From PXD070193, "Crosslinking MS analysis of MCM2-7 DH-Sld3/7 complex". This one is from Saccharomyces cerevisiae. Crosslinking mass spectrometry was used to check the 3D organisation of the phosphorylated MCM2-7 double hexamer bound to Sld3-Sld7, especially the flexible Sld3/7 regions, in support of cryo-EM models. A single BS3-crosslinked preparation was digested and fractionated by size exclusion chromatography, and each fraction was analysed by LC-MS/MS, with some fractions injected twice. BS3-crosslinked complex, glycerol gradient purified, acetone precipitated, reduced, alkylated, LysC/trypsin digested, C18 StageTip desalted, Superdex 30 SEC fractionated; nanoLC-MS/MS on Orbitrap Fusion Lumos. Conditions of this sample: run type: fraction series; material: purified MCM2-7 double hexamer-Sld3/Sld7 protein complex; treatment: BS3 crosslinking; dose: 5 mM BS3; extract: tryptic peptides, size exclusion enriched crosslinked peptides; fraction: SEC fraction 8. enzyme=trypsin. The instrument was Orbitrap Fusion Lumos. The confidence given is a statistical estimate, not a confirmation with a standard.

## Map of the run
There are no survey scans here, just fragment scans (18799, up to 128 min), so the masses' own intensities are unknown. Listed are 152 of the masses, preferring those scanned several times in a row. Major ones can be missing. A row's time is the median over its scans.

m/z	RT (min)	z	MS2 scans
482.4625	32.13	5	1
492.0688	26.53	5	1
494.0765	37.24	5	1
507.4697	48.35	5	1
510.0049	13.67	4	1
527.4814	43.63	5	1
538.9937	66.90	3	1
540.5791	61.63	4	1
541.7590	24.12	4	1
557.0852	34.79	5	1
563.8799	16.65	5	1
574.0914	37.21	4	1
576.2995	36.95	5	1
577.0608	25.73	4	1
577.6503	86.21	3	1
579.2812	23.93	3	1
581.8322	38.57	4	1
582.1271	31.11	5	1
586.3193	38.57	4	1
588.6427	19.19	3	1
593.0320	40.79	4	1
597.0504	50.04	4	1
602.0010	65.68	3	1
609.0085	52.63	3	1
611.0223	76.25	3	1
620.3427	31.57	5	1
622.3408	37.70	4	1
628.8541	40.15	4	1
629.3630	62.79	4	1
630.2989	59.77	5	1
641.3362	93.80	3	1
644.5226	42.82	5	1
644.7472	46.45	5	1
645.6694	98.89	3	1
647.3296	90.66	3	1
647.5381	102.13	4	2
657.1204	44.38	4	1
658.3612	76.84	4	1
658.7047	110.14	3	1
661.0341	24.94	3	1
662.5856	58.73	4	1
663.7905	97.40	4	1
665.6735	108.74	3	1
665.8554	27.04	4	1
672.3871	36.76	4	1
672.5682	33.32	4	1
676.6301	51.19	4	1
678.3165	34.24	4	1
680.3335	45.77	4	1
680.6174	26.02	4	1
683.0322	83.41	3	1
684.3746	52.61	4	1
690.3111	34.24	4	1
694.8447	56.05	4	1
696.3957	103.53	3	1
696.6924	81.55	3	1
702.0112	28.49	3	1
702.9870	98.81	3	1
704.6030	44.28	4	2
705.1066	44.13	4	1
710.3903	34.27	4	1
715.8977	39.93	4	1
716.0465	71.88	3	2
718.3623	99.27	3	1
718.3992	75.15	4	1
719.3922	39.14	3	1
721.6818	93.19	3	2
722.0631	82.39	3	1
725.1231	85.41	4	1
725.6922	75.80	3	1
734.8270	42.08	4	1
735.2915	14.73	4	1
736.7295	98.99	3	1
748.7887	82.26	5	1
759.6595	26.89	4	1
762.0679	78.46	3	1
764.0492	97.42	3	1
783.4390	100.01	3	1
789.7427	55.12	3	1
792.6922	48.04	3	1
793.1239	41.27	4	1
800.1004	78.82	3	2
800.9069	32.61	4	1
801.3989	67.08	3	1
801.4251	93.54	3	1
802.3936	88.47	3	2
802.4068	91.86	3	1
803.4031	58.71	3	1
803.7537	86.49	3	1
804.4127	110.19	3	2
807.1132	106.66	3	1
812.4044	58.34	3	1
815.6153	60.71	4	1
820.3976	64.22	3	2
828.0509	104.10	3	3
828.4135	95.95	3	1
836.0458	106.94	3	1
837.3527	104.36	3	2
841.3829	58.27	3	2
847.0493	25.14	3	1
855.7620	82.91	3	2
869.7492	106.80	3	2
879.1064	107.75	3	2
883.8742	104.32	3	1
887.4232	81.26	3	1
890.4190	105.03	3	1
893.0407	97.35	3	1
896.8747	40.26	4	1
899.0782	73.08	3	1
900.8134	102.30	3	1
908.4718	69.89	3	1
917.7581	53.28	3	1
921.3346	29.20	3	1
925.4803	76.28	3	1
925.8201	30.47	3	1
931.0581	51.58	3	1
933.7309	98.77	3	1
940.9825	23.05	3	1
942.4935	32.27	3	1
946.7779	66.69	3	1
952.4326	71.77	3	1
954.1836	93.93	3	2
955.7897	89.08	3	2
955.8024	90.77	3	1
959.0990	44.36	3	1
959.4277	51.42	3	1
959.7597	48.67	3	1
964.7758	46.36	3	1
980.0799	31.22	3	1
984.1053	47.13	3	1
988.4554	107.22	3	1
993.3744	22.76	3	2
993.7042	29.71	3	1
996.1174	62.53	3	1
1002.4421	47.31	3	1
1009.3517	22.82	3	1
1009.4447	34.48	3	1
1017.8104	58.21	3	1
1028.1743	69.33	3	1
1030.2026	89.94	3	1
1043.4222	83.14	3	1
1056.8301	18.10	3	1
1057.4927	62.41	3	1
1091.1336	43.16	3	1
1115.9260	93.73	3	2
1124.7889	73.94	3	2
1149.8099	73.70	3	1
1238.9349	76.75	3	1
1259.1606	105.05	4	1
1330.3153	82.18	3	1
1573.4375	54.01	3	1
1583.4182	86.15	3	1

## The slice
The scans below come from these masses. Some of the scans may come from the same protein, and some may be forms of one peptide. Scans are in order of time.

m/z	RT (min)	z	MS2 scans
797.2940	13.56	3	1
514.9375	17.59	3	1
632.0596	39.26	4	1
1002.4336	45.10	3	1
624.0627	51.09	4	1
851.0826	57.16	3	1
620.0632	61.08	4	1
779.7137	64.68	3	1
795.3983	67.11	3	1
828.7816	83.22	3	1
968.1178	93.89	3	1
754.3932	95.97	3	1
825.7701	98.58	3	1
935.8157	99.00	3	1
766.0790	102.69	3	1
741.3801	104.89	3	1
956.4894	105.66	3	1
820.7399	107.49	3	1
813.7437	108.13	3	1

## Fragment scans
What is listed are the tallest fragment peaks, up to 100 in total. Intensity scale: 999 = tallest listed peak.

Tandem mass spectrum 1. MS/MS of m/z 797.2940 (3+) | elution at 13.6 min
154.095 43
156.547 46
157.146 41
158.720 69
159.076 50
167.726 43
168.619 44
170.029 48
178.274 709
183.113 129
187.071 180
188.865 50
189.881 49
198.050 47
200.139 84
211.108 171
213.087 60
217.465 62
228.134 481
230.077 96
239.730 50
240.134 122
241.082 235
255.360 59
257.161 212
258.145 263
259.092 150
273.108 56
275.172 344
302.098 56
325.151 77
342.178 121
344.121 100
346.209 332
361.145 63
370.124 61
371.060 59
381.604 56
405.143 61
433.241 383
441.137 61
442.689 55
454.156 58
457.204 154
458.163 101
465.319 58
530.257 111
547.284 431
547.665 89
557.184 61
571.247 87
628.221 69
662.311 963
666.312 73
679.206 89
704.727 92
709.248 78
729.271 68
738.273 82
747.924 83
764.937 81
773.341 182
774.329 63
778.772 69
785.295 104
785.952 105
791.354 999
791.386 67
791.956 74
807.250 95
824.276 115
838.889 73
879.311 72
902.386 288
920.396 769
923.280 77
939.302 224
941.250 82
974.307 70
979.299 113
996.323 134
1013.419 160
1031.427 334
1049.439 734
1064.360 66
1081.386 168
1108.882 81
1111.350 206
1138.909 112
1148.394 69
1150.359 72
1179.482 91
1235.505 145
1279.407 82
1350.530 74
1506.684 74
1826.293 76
Match: none found

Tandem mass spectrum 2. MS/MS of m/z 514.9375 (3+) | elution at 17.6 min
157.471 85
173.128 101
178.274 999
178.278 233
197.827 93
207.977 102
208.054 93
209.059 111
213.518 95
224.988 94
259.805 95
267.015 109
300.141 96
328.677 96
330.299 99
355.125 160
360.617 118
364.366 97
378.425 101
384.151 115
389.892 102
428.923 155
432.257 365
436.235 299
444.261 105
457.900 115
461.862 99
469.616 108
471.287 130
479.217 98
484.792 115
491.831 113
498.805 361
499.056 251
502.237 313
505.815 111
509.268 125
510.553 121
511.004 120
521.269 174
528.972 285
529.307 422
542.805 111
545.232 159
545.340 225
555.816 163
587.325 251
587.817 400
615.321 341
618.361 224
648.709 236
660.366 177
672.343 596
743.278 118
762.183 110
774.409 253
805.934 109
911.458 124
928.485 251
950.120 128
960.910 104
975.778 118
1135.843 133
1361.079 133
Match: RGNSSIGPNDLSK[Acetyl]R
Estimated confidence: 90%
Alternative assignments: -
Ion assignments: {"y3": 432.26, "y4": 545.34, "y5": 660.37, "y6": 774.41, "y7^2": 436.24, "y8": 928.49, "b5": 502.24, "b6": 615.32, "b7": 672.34, "y8-NH3": 911.46, "a6": 587.33, "int. GPND": 384.15}

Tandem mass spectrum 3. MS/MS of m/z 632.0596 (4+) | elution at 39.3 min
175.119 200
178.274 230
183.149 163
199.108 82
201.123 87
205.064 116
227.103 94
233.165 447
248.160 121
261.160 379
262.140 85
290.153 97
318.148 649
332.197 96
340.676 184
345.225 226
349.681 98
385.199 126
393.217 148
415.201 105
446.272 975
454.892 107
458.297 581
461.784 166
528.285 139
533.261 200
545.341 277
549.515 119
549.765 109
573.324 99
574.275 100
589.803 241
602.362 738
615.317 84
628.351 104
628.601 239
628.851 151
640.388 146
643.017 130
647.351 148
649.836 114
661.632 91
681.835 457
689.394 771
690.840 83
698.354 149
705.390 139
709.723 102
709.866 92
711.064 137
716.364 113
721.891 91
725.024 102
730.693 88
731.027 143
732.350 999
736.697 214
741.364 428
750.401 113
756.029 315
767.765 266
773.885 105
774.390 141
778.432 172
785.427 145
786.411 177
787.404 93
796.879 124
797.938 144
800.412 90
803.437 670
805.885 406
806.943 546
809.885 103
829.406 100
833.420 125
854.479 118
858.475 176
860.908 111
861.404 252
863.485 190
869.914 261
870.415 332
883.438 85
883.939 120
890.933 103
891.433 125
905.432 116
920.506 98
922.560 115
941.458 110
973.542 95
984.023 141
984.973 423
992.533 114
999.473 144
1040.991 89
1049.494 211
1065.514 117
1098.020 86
Match: M[Oxidation]GIPLSTAQETWLYM[Dioxidation]DHSIKR
Estimated confidence: 65%
Alternative assignments: M[Oxidation]GIPLSTAQETW[Dioxidation]LYMDHSIKR, 25%
Ion assignments, taking the likeliest candidate: {"y1": 175.12, "y5": 640.39, "y10^2": 690.84, "y11^2": 741.36, "y12^2": 805.89, "y13^2": 869.91, "y14^2": 905.43, "y16^2": 999.47, "y18^3": 736.70, "y19^3": 774.39, "b2": 205.06, "b3": 318.15, "b4": 415.20, "b5": 528.29, "b6": 615.32, "b7": 716.36, "b8": 787.40, "y10-H2O^2": 681.84, "y12-H2O^2": 796.88, "y13-H2O^2": 860.91, "y13-NH3^2": 861.40, "b7-H2O": 698.35, "a3": 290.15, "y13^2 isotope": 870.42}

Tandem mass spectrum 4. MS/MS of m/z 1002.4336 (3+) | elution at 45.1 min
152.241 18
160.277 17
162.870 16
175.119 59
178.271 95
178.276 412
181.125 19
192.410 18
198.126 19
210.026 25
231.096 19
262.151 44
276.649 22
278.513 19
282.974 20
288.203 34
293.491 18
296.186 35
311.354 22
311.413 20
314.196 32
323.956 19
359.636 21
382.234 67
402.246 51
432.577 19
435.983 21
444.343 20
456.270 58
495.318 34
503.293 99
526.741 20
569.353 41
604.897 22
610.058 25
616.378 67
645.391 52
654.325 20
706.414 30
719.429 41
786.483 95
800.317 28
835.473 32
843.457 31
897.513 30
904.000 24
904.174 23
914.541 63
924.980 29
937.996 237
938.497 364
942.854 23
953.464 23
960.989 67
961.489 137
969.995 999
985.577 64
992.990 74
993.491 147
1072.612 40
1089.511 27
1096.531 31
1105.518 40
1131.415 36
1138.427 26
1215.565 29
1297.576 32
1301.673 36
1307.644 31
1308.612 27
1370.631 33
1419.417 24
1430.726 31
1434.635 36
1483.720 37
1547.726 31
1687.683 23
Match: INNDNNDDTDGEEEEDNSAQK[Acetyl]LTNLR
Estimated confidence: 90%
Alternative assignments: -
Ion assignments: {"y1": 175.12, "y2": 288.20, "y3": 402.25, "y4": 503.29, "y5": 616.38, "y6": 786.48, "y7": 914.54, "y8": 985.58, "y9": 1072.61, "y11": 1301.67, "y12": 1430.73, "b7": 800.32, "b10": 1131.42, "y7-NH3": 897.51}

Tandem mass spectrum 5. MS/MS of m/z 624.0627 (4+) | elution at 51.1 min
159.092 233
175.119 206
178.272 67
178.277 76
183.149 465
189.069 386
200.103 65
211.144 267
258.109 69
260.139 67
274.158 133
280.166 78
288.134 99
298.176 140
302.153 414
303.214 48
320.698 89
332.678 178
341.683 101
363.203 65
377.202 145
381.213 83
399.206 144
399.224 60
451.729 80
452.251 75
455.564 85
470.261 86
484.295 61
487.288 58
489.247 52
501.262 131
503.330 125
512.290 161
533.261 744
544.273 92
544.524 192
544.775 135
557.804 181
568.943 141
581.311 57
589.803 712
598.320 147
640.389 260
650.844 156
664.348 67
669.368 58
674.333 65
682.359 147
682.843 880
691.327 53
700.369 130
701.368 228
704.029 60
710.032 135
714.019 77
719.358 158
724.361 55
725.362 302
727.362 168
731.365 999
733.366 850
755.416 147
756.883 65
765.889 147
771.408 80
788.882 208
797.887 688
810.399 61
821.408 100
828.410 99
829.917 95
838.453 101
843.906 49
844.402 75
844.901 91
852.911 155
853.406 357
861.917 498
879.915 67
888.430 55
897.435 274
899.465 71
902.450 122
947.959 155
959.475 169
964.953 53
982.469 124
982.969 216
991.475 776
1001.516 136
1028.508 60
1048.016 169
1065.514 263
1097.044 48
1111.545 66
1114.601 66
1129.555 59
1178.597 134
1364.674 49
Match: MGIPLSTAQETWLYM[Oxidation]DHSIKR
Estimated confidence: 99%
Alternative assignments: -
Ion assignments: {"y1": 175.12, "y2": 303.21, "y4": 503.33, "y5": 640.39, "y5^2": 320.70, "y6": 755.42, "y7": 902.45, "y7^2": 451.73, "y8": 1065.51, "y8^2": 533.26, "y9": 1178.60, "y9^2": 589.80, "y10": 1364.67, "y10^2": 682.84, "y10^3": 455.56, "y11^2": 733.37, "y11^3": 489.25, "y12^2": 797.89, "y13^2": 861.92, "y14^2": 897.44, "y15^2": 947.96, "y16^2": 991.48, "y17^2": 1048.02, "y18^3": 731.37, "b2": 189.07, "b3": 302.15, "b4": 399.21, "b5": 512.29, "b7": 700.37, "b8": 771.41, "b9": 899.47, "b10": 1028.51, "b11": 1129.56, "y7-CH4SO": 838.45, "y8-CH4SO": 1001.52, "y8-CH4SO^2": 501.26, "y9-CH4SO": 1114.60, "y9-CH4SO^2": 557.80, "y10-CH4SO^2": 650.84, "y10-NH3^2": 674.33, "y11-CH4SO^2": 701.37, "y11-H2O^2": 724.36, "y12-CH4SO^2": 765.89, "y12-H2O^2": 788.88, "y13-CH4SO^2": 829.92, "y13-H2O^2": 852.91, "y13-NH3^2": 853.41, "y14-H2O^2": 888.43, "y16-CH4SO^2": 959.48, "y16-H2O^2": 982.47, "y16-NH3^2": 982.97, "b6-H2O": 581.31, "b7-H2O": 682.36, "b11-H2O": 1111.55, "a3": 274.16, "a5": 484.30, "int. IP-CO": 183.15, "int. AQ": 200.10, "int. IP": 211.14, "int. QE": 258.11, "int. TW-CO": 260.14, "int. PLS-H2O": 280.17, "int. TW": 288.13, "int. PLS": 298.18, "int. PLST": 399.22, "int. PLSTA": 470.26, "int. PLSTAQ": 598.32, "immonium W": 159.09}

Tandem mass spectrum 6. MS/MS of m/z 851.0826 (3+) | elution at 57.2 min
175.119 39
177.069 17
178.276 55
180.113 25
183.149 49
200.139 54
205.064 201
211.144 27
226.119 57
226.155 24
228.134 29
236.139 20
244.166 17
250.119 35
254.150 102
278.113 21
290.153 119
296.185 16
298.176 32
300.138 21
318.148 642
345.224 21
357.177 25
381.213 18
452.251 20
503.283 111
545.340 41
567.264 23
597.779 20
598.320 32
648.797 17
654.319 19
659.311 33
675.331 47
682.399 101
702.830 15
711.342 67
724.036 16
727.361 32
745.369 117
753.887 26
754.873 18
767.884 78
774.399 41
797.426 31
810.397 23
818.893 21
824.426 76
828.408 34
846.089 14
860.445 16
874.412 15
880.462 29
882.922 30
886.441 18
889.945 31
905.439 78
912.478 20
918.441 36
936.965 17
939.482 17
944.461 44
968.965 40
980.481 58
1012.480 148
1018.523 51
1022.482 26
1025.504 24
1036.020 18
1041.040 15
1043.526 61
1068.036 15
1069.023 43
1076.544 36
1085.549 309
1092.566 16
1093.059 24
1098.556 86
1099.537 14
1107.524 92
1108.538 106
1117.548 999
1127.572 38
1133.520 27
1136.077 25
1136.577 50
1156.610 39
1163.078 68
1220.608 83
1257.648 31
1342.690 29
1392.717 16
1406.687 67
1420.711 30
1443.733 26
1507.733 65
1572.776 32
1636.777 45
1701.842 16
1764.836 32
Match: M[Oxidation]GIPLSTAQETWLYMDHSIK[Carboxymethyl]R
Estimated confidence: 65%
Alternative assignments: -
Ion assignments: {"y1": 175.12, "y7": 944.46, "y8": 1107.52, "y9": 1220.61, "y10": 1406.69, "y11": 1507.73, "y12": 1636.78, "y12^2": 818.89, "y13": 1764.84, "y13^2": 882.92, "y14^2": 918.44, "y15^2": 968.97, "y16^2": 1012.48, "y17^2": 1069.02, "y18^2": 1117.55, "b2": 205.06, "b3": 318.15, "y11-H2O^2": 745.37, "y13-NH3^2": 874.41, "y18-H2O^2": 1108.54, "b3-CH4SO": 254.15, "b3-H2O": 300.14, "a2": 177.07, "a3": 290.15, "int. IP-CO": 183.15, "int. IP": 211.14, "int. PLS": 298.18, "int. PLSTAQ": 598.32}

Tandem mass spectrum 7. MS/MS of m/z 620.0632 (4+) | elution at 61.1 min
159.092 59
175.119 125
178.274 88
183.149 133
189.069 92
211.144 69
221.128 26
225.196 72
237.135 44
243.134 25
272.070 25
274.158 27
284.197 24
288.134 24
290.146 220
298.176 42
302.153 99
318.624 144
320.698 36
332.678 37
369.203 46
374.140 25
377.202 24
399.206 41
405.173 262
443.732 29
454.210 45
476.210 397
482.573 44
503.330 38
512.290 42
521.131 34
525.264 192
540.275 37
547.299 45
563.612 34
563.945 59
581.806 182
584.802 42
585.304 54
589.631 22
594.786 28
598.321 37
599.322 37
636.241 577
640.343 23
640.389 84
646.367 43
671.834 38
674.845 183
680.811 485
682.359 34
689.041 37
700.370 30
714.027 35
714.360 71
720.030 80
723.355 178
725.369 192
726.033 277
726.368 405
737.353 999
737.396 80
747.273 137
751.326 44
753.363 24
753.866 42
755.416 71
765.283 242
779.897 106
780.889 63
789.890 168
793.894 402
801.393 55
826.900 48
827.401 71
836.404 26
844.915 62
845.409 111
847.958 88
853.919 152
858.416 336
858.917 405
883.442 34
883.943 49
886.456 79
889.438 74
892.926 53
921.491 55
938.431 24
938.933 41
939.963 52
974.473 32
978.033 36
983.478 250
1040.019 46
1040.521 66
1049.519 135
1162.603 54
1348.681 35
Compared with scan 5, the neutral mass is about 16.00 Da lighter. Recurring here: scan 5's b4, b5, b7, y1, y4, y5, y5^2 and y6. Shifted by that mass, divided by the ion's charge: scan 5's y7 to 886.46, y7^2 to 443.73, y8 to 1049.52, y8^2 to 525.26, y9 to 1162.60.
Match: MGIPLSTAQETWLYMDHSIKR
Estimated confidence: 99%
Alternative assignments: -
Ion assignments: {"y1": 175.12, "y4": 503.33, "y5": 640.39, "y5^2": 320.70, "y6": 755.42, "y7": 886.46, "y7^2": 443.73, "y8": 1049.52, "y8^2": 525.26, "y9": 1162.60, "y9^2": 581.81, "y10": 1348.68, "y10^2": 674.85, "y11^2": 725.37, "y12^2": 789.89, "y13^2": 853.92, "y14^2": 889.44, "y15^2": 939.96, "y16^2": 983.48, "y17^2": 1040.02, "y18^3": 726.03, "b2": 189.07, "b3": 302.15, "b4": 399.21, "b5": 512.29, "b6": 599.32, "b7": 700.37, "y6-H2O^2": 369.20, "y12-H2O^2": 780.89, "y13-H2O^2": 844.92, "y13-NH3^2": 845.41, "y16-H2O^2": 974.47, "b7-H2O": 682.36, "a3": 274.16, "int. PLS": 298.18, "int. PLSTAQ": 598.32, "immonium W": 159.09, "y18^3 isotope": 726.37, "y17^2 isotope": 1040.52}

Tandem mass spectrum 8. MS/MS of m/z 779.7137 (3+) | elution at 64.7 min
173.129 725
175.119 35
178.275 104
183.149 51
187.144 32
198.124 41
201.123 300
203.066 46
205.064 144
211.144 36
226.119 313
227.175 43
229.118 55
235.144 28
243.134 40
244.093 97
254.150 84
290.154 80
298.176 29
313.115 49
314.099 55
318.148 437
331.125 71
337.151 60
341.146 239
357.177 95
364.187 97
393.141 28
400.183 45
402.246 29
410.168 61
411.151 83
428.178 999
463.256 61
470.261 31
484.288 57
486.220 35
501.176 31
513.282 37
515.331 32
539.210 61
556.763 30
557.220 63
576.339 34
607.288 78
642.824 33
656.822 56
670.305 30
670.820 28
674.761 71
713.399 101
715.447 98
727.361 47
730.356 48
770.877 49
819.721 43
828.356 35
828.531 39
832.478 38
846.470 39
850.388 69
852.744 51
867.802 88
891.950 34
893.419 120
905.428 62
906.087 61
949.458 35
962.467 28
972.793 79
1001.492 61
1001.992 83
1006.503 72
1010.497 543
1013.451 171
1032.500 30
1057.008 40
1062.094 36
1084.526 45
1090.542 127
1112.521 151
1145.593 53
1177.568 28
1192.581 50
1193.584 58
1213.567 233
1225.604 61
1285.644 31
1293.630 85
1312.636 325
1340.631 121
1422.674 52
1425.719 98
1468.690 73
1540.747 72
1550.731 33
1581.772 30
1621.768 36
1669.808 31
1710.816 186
Match: M[Oxidation]GIPLSTAQETWLYMDHSIK
Estimated confidence: 99%
Alternative assignments: -
Ion assignments: {"y4": 484.29, "y6": 730.36, "y7": 893.42, "y8": 1006.50, "y9": 1192.58, "y10": 1293.63, "y11": 1422.67, "y12": 1550.73, "y13": 1621.77, "y15^2": 905.43, "y17^2": 1010.50, "b2": 205.06, "b3": 318.15, "y17-H2O^2": 1001.49, "y17-NH3^2": 1001.99, "b3-CH4SO": 254.15, "a3": 290.15, "int. PLS": 298.18, "int. PLSTA": 470.26, "y9 isotope": 1193.58}

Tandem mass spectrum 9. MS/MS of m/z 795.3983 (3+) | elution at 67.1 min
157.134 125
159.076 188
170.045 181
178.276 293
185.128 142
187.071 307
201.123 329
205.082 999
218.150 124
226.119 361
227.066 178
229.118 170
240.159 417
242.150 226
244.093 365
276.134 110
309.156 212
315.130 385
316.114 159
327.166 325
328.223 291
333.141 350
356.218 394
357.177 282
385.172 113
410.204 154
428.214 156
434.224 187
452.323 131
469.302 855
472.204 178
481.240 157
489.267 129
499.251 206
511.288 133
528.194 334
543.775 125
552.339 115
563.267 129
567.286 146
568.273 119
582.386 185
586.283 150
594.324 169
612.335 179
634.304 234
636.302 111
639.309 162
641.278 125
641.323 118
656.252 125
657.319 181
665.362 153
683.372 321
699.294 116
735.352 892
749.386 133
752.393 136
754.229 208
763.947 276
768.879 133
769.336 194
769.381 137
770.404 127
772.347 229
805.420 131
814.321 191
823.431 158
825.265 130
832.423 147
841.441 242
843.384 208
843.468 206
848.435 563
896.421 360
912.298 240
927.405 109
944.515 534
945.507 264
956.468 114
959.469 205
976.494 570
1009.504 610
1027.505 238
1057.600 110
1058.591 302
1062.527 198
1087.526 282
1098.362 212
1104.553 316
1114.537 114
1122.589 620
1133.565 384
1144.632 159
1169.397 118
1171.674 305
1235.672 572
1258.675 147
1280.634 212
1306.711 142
Match: KPILN[Deamidated]NFSM[Oxidation]AFQQITAETDAK
Estimated confidence: 50%
Alternative assignments: KPILNN[Deamidated]FSM[Oxidation]AFQQITAETDAK, 45%
Ion assignments, taking the likeliest candidate: {"y2": 218.15, "y4": 434.22, "y5": 563.27, "y6": 634.30, "y7": 735.35, "y8": 848.44, "y9": 976.49, "y10": 1104.55, "b4": 452.32, "b9": 1062.53, "b10": 1133.57, "b10^2": 567.29, "b11": 1280.63, "b13^2": 768.88, "y2-NH3": 201.12, "y9-NH3": 959.47, "y10-NH3": 1087.53, "y10-H2O^2": 543.78, "b13^2 isotope": 769.38}

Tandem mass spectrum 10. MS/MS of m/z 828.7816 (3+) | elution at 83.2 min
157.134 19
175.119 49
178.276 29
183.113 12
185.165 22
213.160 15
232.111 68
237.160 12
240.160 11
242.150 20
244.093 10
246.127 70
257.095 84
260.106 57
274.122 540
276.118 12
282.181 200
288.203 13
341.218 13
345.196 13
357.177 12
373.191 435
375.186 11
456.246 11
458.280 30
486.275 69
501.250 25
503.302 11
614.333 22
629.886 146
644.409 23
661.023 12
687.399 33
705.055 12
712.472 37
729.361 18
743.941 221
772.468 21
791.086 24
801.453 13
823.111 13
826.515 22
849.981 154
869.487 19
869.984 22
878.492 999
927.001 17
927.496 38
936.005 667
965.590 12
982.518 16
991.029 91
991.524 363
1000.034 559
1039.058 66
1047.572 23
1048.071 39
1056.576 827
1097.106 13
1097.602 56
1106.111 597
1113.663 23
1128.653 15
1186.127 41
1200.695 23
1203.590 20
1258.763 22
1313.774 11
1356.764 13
Match: LC[Carbamidomethyl]VLQDGPDLDLYRNPLTLLR
Estimated confidence: 99%
Alternative assignments: -
Ion assignments: {"y1": 175.12, "y2": 288.20, "y6": 712.47, "y7": 826.52, "y10": 1258.76, "y10^2": 629.89, "y11^2": 687.40, "y12^2": 743.94, "y13^2": 801.45, "y14^2": 849.98, "y15^2": 878.49, "y16^2": 936.01, "y17^2": 1000.03, "y18^2": 1056.58, "y19^2": 1106.11, "y20^2": 1186.13, "y20^3": 791.09, "b2": 274.12, "b3": 373.19, "b4": 486.28, "b5": 614.33, "b6": 729.36, "y8-NH3": 965.59, "y9-NH3": 1128.65, "y11-NH3": 1356.76, "y15-H2O^2": 869.49, "y15-NH3^2": 869.98, "y16-H2O^2": 927.00, "y16-NH3^2": 927.50, "y17-H2O^2": 991.03, "y17-NH3^2": 991.52, "y18-H2O^2": 1047.57, "y18-NH3^2": 1048.07, "y19-H2O^2": 1097.11, "y19-NH3^2": 1097.60, "a2": 246.13, "a3": 345.20, "a4": 458.28, "precursor-NH3^3": 823.11, "int. VL-CO": 185.17, "int. VL": 213.16, "int. C[Carbamidomethyl]V-CO": 232.11, "int. LQ": 242.15, "int. QD": 244.09, "int. C[Carbamidomethyl]V": 260.11, "int. VLQ": 341.22, "int. LQD": 357.18, "int. VLQD": 456.25, "int. C[Carbamidomethyl]VLQ": 501.25}

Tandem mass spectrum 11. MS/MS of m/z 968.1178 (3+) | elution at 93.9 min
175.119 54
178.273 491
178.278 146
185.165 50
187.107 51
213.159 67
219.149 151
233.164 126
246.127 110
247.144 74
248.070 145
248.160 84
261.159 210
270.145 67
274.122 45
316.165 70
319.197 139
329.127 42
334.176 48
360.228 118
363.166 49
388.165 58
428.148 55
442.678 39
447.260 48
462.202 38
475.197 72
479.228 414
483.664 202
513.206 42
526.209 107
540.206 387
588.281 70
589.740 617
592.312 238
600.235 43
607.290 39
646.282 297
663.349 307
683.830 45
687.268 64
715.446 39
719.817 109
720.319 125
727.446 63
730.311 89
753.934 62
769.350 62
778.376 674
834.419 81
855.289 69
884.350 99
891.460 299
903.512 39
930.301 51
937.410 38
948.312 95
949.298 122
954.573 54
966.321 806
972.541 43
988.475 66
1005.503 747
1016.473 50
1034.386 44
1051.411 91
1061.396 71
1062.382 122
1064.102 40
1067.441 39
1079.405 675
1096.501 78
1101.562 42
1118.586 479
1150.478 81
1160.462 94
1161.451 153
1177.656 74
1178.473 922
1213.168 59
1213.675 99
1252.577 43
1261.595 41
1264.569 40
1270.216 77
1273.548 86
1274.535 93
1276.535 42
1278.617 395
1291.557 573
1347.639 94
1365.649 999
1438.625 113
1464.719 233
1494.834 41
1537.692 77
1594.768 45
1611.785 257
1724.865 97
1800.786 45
Match: NSSSHSSC[Trioxidation]QLVIFVSC[Carbamidomethyl]LNIDALC[Carbamidomethyl]ATK
Estimated confidence: 90%
Alternative assignments: -
Ion assignments: {"y2": 248.16, "y3": 319.20, "y4": 479.23, "y5": 592.31, "y6": 663.35, "y7": 778.38, "y8": 891.46, "y9": 1005.50, "y10": 1118.59, "y11": 1278.62, "y12": 1365.65, "y13": 1464.72, "y14": 1611.79, "y15": 1724.87, "b5": 513.21, "b6": 600.24, "b7": 687.27, "b9": 966.32, "b9^2": 483.66, "b10": 1079.41, "b10^2": 540.21, "b11": 1178.47, "b11^2": 589.74, "b12": 1291.56, "b12^2": 646.28, "b13": 1438.63, "b13^2": 719.82, "b14": 1537.69, "b14^2": 769.35, "y4-NH3": 462.20, "y9-NH3": 988.48, "y10-NH3": 1101.56, "y11-NH3": 1261.60, "y12-H2O": 1347.64, "y14-NH3": 1594.77, "b9-H2O": 948.31, "b9-NH3": 949.30, "b10-H2O": 1061.40, "b10-NH3": 1062.38, "b11-H2O": 1160.46, "b11-NH3": 1161.45, "b12-H2O": 1273.55, "b12-NH3": 1274.54, "a10": 1051.41, "a11": 1150.48, "int. LV-CO": 185.17, "int. VS": 187.11, "int. LV": 213.16, "int. FV-CO": 219.15, "int. IF-CO": 233.16, "int. C[Carbamidomethyl]L-CO": 246.13, "int. FV": 247.14, "int. SC[Carbamidomethyl]": 248.07, "int. IF": 261.16, "int. C[Carbamidomethyl]L": 274.12, "int. FVS-H2O": 316.17, "int. FVS": 334.18, "int. VIF": 360.23, "int. C[Carbamidomethyl]LN": 388.17, "int. IFVS": 447.26, "int. SC[Carbamidomethyl]LN": 475.20, "b13^2 isotope": 720.32}

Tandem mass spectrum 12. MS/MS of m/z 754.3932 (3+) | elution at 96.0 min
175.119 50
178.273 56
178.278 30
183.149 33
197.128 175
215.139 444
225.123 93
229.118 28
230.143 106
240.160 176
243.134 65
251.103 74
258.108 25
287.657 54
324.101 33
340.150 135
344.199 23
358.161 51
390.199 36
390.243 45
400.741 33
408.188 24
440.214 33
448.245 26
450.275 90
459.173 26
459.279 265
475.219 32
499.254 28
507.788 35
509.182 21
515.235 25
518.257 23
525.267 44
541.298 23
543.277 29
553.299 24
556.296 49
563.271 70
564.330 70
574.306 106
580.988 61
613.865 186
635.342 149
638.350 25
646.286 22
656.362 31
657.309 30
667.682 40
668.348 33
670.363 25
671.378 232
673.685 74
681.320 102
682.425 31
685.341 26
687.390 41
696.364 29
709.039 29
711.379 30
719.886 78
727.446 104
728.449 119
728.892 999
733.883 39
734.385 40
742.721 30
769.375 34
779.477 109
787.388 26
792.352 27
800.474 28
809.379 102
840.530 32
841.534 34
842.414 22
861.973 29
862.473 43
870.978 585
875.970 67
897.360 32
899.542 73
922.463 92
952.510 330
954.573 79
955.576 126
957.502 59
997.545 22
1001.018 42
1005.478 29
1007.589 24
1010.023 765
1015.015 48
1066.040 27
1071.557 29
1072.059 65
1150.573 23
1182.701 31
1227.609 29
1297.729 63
Match: unknown

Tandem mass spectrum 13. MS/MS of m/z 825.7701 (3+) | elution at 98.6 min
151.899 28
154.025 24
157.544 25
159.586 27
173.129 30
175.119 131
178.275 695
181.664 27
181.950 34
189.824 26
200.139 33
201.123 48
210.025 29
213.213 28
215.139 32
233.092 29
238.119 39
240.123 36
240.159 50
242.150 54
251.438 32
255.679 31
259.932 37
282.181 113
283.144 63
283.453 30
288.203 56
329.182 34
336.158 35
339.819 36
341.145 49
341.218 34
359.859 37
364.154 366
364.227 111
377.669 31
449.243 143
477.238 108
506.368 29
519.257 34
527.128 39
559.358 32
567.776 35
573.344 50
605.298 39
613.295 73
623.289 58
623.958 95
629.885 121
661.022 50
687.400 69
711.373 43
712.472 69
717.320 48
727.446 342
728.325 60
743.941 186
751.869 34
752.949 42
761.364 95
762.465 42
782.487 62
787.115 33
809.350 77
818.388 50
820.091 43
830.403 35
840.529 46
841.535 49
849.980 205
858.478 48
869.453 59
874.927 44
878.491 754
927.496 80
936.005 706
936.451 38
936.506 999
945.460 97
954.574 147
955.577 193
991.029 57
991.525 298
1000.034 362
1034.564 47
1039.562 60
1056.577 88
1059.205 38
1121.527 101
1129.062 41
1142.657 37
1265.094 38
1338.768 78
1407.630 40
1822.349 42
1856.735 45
Relative to scan 10, this peptide measures about 9.03 Da lighter. The peaks in common include that scan's y10^2, y11^2, y12^2, y14^2, y15^2, y16^2, y17^2 and y18^2. Moved by the same mass: scan 10's b3 to 364.15, b4 to 477.24, b5 to 605.30.
Match: LC[Trioxidation]VLQDGPDLDLYRNPLTLLR
Estimated confidence: 85%
Alternative assignments: -
Ion assignments: {"y1": 175.12, "y2": 288.20, "y6": 712.47, "y9^2": 573.34, "y10^2": 629.89, "y11^2": 687.40, "y12^2": 743.94, "y14^2": 849.98, "y15^2": 878.49, "y16^2": 936.01, "y17^2": 1000.03, "y18^2": 1056.58, "b3": 364.15, "b4": 477.24, "b5": 605.30, "y16-NH3^2": 927.50, "y17-H2O^2": 991.03, "y17-NH3^2": 991.53, "a3": 336.16, "a4": 449.24, "precursor-NH3^3": 820.09, "int. VLQ": 341.22, "y16^2 isotope": 936.51}

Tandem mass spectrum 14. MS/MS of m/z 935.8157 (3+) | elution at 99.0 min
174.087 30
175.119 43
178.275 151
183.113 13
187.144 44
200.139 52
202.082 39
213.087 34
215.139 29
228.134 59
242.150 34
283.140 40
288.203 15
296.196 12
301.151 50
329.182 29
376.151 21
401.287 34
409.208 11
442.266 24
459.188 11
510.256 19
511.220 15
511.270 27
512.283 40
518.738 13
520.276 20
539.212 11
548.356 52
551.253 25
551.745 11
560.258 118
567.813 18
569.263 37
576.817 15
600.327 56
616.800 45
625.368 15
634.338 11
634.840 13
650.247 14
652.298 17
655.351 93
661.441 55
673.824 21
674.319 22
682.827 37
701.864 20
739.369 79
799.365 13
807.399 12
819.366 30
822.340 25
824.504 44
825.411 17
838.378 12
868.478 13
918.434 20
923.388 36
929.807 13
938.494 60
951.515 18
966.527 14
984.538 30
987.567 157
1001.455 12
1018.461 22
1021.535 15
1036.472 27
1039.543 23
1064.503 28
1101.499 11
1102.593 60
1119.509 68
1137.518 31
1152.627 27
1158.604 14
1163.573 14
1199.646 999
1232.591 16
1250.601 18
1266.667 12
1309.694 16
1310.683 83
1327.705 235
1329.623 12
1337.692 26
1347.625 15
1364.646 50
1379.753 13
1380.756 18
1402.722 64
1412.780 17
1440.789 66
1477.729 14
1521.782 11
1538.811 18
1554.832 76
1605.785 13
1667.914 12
Match: NSVKT[Phospho]PDTLTLNIQPDYYLFLLR isolated at M+1
Estimated confidence: 98%
Alternative assignments: -
Ion assignments: {"y1": 175.12, "y2": 288.20, "y3": 401.29, "y4": 548.36, "y5": 661.44, "y6": 824.50, "y7": 987.57, "y8": 1102.59, "y9": 1199.65, "y9^2": 600.33, "y10": 1327.71, "y11": 1440.79, "y12": 1554.83, "y13": 1667.91, "b2": 202.08, "b3": 301.15, "b7": 822.34, "b8": 923.39, "b9": 1036.47, "b9^2": 518.74, "b10": 1137.52, "b10^2": 569.26, "b11": 1250.60, "b12": 1364.65, "b12^2": 682.83, "b13": 1477.73, "b13^2": 739.37, "b14": 1605.79, "y10-H2O": 1309.69, "y10-NH3": 1310.68, "y10-H2O^2": 655.35, "b3-H2O": 283.14, "b5-H3PO4": 512.28, "b8-H3PO4": 825.41, "b9-H3PO4": 938.49, "b9-H2O": 1018.46, "b10-H3PO4": 1039.54, "b10-H2O": 1119.51, "b10-H3PO4^2": 520.28, "b10-H2O^2": 560.26, "b11-H3PO4": 1152.63, "b11-H2O": 1232.59, "b11-H3PO4^2": 576.82, "b11-H2O^2": 616.80, "b12-H3PO4": 1266.67, "b12-NH3": 1347.63, "b12-H2O^2": 673.82, "b12-NH3^2": 674.32, "b13-H3PO4": 1379.75, "a2": 174.09, "precursor-NH3^3": 929.81, "precursor^2": 1402.72, "int. TL-CO": 187.14, "int. LN-CO": 200.14, "int. PD": 213.09, "int. TL": 215.14, "int. LN": 228.13, "int. IQ": 242.15, "int. TLN": 329.18, "int. PDY": 376.15, "int. LTLN": 442.27, "int. PDYY": 539.21, "int. PDYYL": 652.30, "int. PDYYLF": 799.37, "b13-H3PO4 isotope": 1380.76}

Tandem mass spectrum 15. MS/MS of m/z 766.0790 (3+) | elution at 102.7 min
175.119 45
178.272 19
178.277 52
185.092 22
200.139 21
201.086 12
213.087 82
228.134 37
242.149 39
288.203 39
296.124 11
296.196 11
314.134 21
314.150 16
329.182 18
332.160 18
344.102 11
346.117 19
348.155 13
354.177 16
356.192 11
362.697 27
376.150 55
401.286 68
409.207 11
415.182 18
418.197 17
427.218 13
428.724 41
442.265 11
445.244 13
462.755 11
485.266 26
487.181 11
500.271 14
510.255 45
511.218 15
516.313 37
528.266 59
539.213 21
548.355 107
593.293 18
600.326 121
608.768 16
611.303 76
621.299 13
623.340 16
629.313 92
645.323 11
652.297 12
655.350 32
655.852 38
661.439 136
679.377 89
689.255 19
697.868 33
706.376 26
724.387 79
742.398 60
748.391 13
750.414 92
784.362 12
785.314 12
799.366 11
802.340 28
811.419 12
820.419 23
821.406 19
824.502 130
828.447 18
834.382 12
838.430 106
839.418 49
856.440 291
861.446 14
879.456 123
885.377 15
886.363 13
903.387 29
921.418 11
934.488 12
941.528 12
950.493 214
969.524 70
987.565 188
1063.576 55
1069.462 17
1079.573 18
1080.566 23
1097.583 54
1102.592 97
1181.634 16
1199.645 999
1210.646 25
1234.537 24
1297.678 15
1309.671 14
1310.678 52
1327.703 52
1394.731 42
Match: TPDTLTLNIQPDYYLFLLR
Estimated confidence: 99%
Alternative assignments: -
Ion assignments: {"y1": 175.12, "y2": 288.20, "y3": 401.29, "y4": 548.36, "y5": 661.44, "y6": 824.50, "y7": 987.57, "y8": 1102.59, "y9": 1199.65, "y9^2": 600.33, "y10": 1327.70, "y15^2": 941.53, "b3": 314.13, "b4": 415.18, "b5": 528.27, "b6": 629.31, "b7": 742.40, "b8": 856.44, "b9": 969.52, "b10": 1097.58, "b12": 1309.67, "y9-H2O": 1181.63, "y10-NH3": 1310.68, "y10-H2O^2": 655.35, "b3-H2O": 296.12, "b5-H2O": 510.26, "b6-H2O": 611.30, "b7-H2O": 724.39, "b8-H2O": 838.43, "b8-NH3": 839.42, "b10-H2O": 1079.57, "b10-NH3": 1080.57, "a5": 500.27, "a8": 828.45, "int. PD-CO": 185.09, "int. LN-CO": 200.14, "int. PD": 213.09, "int. LN": 228.13, "int. IQ": 242.15, "int. TLN": 329.18, "int. NIQ": 356.19, "int. PDY": 376.15, "int. PDTL": 427.22, "int. LTLN": 442.27, "int. PDYY": 539.21, "int. PDYYL": 652.30, "int. PDYYLF": 799.37, "y10-H2O^2 isotope": 655.85}
Likely co-fragmented peptide: ANC[Carbamidomethyl]VDEITPSFIAEAYDLLR (3+, m/z 766.38): b3 346.12, y4 516.31, y5 679.38, b6 689.26, y6 750.41, b7 802.34, y7 879.46, b8 903.39, y8 950.49, y9 1063.58, y10 1210.65, b11 1234.54, y11 1297.68, y12 1394.73

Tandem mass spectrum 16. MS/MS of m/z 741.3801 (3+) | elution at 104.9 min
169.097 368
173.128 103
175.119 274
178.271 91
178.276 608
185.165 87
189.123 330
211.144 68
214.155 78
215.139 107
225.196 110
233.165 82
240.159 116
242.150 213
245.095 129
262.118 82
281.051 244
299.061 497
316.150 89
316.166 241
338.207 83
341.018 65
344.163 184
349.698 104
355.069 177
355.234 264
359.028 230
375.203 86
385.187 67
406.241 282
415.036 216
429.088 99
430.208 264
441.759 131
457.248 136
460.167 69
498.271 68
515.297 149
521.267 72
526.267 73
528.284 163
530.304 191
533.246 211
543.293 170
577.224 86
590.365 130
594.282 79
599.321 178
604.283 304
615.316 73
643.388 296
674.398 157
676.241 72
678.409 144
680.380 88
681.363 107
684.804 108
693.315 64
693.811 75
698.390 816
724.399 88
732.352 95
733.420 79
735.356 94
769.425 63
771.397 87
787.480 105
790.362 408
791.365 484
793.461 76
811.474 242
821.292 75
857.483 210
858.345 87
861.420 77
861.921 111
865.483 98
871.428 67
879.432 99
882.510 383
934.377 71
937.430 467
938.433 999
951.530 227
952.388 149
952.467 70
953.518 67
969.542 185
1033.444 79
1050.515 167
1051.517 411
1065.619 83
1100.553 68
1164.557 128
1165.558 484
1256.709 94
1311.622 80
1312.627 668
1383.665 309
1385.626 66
Match: QLLPM[Oxidation]VLASIDENTDTYLVA
Estimated confidence: 85%
Alternative assignments: -
Ion assignments: {"y2": 189.12, "b2": 242.15, "b3": 355.23, "b5": 599.32, "b6": 698.39, "b7": 811.47, "b8": 882.51, "b9": 969.54, "b3-NH3": 338.21, "b6-H2O": 680.38, "b6-NH3": 681.36, "b7-H2O": 793.46, "b8-NH3": 865.48, "b9-H2O": 951.53, "a2": 214.16}

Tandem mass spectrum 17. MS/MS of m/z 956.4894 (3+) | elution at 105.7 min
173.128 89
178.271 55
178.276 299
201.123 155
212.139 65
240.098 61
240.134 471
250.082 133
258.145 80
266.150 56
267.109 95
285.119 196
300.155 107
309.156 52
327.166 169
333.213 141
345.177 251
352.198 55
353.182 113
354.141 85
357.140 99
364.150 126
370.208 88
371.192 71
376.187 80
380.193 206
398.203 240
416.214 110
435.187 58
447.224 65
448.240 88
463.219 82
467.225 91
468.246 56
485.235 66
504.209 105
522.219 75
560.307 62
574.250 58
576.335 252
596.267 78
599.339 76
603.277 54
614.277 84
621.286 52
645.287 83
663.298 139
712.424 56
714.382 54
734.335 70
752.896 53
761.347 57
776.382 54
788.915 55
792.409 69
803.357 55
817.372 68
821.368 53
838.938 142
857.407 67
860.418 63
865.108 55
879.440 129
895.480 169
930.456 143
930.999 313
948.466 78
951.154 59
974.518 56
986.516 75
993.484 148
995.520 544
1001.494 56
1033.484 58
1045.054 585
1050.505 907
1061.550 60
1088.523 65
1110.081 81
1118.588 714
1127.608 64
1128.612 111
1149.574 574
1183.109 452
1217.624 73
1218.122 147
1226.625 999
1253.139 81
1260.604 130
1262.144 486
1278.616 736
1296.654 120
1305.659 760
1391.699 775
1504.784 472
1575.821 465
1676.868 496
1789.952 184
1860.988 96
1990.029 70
Match: GSISASEFVEALTALLEVGNSTDKDSVK
Estimated confidence: 99%
Alternative assignments: -
Ion assignments: {"y3": 333.21, "y4": 448.24, "y5": 576.34, "y7": 792.41, "y8": 879.44, "y9": 993.48, "y10": 1050.51, "y11": 1149.57, "y12": 1278.62, "y13": 1391.70, "y14": 1504.78, "y14^2": 752.90, "y15": 1575.82, "y16": 1676.87, "y16^2": 838.94, "y17": 1789.95, "y17^2": 895.48, "y18": 1860.99, "y18^2": 931.00, "y19": 1990.03, "y19^2": 995.52, "y20^2": 1045.05, "y21^2": 1118.59, "y22^2": 1183.11, "y23^2": 1226.63, "y24^2": 1262.14, "y25^2": 1305.66, "b3": 258.15, "b4": 345.18, "b5": 416.21, "y10-NH3": 1033.48, "y12-H2O": 1260.60, "y19-H2O^2": 986.52, "y21-NH3^2": 1110.08, "y23-H2O^2": 1217.62, "y23-NH3^2": 1218.12, "y24-H2O^2": 1253.14, "y25-H2O^2": 1296.65, "b3-H2O": 240.13, "b4-H2O": 327.17, "b5-H2O": 398.20, "b6-H2O": 485.24, "b7-H2O": 614.28, "b8-H2O": 761.35, "b9-H2O": 860.42, "int. SI-CO": 173.13, "int. SI": 201.12, "int. VEA": 300.16, "int. SEF": 364.15, "int. EFV": 376.19, "int. ASEF": 435.19, "int. FVEA": 447.22, "int. SEFV": 463.22}

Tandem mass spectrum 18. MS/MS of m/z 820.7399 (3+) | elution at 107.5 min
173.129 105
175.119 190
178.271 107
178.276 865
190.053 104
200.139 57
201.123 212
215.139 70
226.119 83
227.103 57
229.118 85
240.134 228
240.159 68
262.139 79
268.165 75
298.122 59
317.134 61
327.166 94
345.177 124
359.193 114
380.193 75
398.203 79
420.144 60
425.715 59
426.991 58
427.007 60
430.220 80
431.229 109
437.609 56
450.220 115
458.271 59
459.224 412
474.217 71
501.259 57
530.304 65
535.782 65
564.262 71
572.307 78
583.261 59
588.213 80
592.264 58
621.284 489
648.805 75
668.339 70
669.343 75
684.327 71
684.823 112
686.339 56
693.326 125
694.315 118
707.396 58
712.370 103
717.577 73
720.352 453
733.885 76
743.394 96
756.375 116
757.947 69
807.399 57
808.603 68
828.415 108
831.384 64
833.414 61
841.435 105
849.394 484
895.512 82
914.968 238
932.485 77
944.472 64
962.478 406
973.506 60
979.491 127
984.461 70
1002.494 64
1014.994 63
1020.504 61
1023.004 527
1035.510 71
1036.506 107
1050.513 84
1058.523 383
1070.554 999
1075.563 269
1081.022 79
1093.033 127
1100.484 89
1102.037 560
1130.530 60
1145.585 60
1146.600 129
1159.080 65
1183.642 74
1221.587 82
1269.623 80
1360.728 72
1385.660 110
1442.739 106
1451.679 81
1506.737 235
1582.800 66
Compared with scan 17, the neutral mass is about 407.25 Da lighter. The peaks in common include scan 17's b4. Moved by the same mass, divided by the ion's charge: scan 17's y19 to 1582.80 (y15 here), y20^2 to 841.44 (y16^2 here), y21^2 to 914.97 (y17^2 here), y22^2 to 979.49 (y18^2 here), y23^2 to 1023.00 (y19^2 here).
Match: GSISASEFVEALTALLEVGNSTDK + a sodium ion in place of a proton (+21.982 Da) (site open)
Estimated confidence: 90%
Alternative assignments: -
Ion assignments: {"y2": 262.14, "y4": 450.22, "y5": 564.26, "y6": 621.28, "y7": 720.35, "y8": 849.39, "y9": 962.48, "y10": 1075.56, "y11": 1146.60, "y13": 1360.73, "y15": 1582.80, "y16^2": 841.44, "y17^2": 914.97, "y18^2": 979.49, "y19^2": 1023.00, "y20^2": 1058.52, "y21^2": 1102.04, "b4": 345.18, "b11": 1100.48, "b14": 1385.66, "y8-H2O": 831.38, "y9-H2O": 944.47, "y21-H2O^2": 1093.03, "b3-H2O": 240.13, "b4-H2O": 327.17, "b5-H2O": 398.20, "int. SI-CO": 173.13, "int. SI": 201.12, "int. LT": 215.14, "int. EV": 229.12, "int. SISA": 359.19}

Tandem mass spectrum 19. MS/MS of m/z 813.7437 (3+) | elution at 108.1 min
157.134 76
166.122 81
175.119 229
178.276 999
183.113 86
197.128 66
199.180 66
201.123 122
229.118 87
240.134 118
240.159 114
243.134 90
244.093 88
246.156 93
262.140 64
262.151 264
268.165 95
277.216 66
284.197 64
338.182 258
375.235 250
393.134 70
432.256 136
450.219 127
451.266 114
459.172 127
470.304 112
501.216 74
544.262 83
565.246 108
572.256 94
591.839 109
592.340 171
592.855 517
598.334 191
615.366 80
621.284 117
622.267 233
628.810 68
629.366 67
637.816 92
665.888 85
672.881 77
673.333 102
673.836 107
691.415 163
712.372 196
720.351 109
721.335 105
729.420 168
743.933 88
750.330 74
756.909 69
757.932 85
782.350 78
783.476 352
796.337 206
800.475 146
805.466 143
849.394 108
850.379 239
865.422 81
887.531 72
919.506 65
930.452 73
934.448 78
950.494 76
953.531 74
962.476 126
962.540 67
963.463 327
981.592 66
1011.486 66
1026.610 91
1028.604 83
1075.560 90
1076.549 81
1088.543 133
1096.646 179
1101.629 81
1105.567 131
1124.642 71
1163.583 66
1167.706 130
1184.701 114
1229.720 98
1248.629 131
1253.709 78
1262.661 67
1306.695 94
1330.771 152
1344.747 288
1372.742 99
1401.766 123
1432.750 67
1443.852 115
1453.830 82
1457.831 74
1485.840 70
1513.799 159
Relative to scan 17, the neutral mass is about 428.24 Da lighter. Shifted by that mass: scan 17's y9 to 565.25 (y5 here), y10 to 622.27 (y6 here), y11 to 721.34 (y7 here), y12 to 850.38 (y8 here), y13 to 963.46 (y9 here).
Match: GSISASEFVEALTALLEVGN[Deamidated]STDK
Estimated confidence: 90%
Alternative assignments: -
Ion assignments: {"y2": 262.14, "y4": 450.22, "y5": 565.25, "y6": 622.27, "y7": 721.34, "y8": 850.38, "y9": 963.46, "y10": 1076.55, "y12": 1248.63, "y14": 1432.75, "b3-H2O": 240.13}

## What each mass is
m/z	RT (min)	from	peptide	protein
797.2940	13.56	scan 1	not assigned	-
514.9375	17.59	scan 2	RGNSSIGPNDLSK[Acetyl]R	CDC45
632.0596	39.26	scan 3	M[Oxidation]GIPLSTAQETWLYM[Dioxidation]DHSIKR (site uncertain)	CDC45
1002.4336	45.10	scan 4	INNDNNDDTDGEEEEDNSAQK[Acetyl]LTNLR	CDC45
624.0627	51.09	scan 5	MGIPLSTAQETWLYM[Oxidation]DHSIKR	CDC45
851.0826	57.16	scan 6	M[Oxidation]GIPLSTAQETWLYMDHSIK[Carboxymethyl]R (uncertain)	CDC45, if the peptide is right
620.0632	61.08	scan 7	MGIPLSTAQETWLYMDHSIKR	CDC45
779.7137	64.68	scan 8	M[Oxidation]GIPLSTAQETWLYMDHSIK	CDC45
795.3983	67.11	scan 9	KPILN[Deamidated]NFSM[Oxidation]AFQQITAETDAK (site uncertain)	CDC45
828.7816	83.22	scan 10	LC[Carbamidomethyl]VLQDGPDLDLYRNPLTLLR	CDC45
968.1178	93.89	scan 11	NSSSHSSC[Trioxidation]QLVIFVSC[Carbamidomethyl]LNIDALC[Carbamidomethyl]ATK	CDC45
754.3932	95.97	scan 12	not assigned	-
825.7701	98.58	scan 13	LC[Trioxidation]VLQDGPDLDLYRNPLTLLR	CDC45
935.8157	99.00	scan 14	NSVKT[Phospho]PDTLTLNIQPDYYLFLLR isolated at M+1	CDC45
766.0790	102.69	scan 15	TPDTLTLNIQPDYYLFLLR	CDC45
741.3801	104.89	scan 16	QLLPM[Oxidation]VLASIDENTDTYLVA	CDC45
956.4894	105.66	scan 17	GSISASEFVEALTALLEVGNSTDKDSVK	CDC45
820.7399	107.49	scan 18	GSISASEFVEALTALLEVGNSTDK plus a sodium ion in place of a proton (+21.982 Da), site not determined	CDC45
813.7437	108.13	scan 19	GSISASEFVEALTALLEVGN[Deamidated]STDK	CDC45

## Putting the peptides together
- Scans 2, 3, 4, 5, 7, 8, 9, 10, 11, 13, 14, 15, 16, 17, 18 and 19: 12 peptides of Cell division control protein 45 (CDC45, Q08032). These scans cover residues 18-43, 210-223, 308-330, 366-386, 417-470, 527-547, 563-582 and 599-619 of its 650 residues. Scan 6 may belong here too.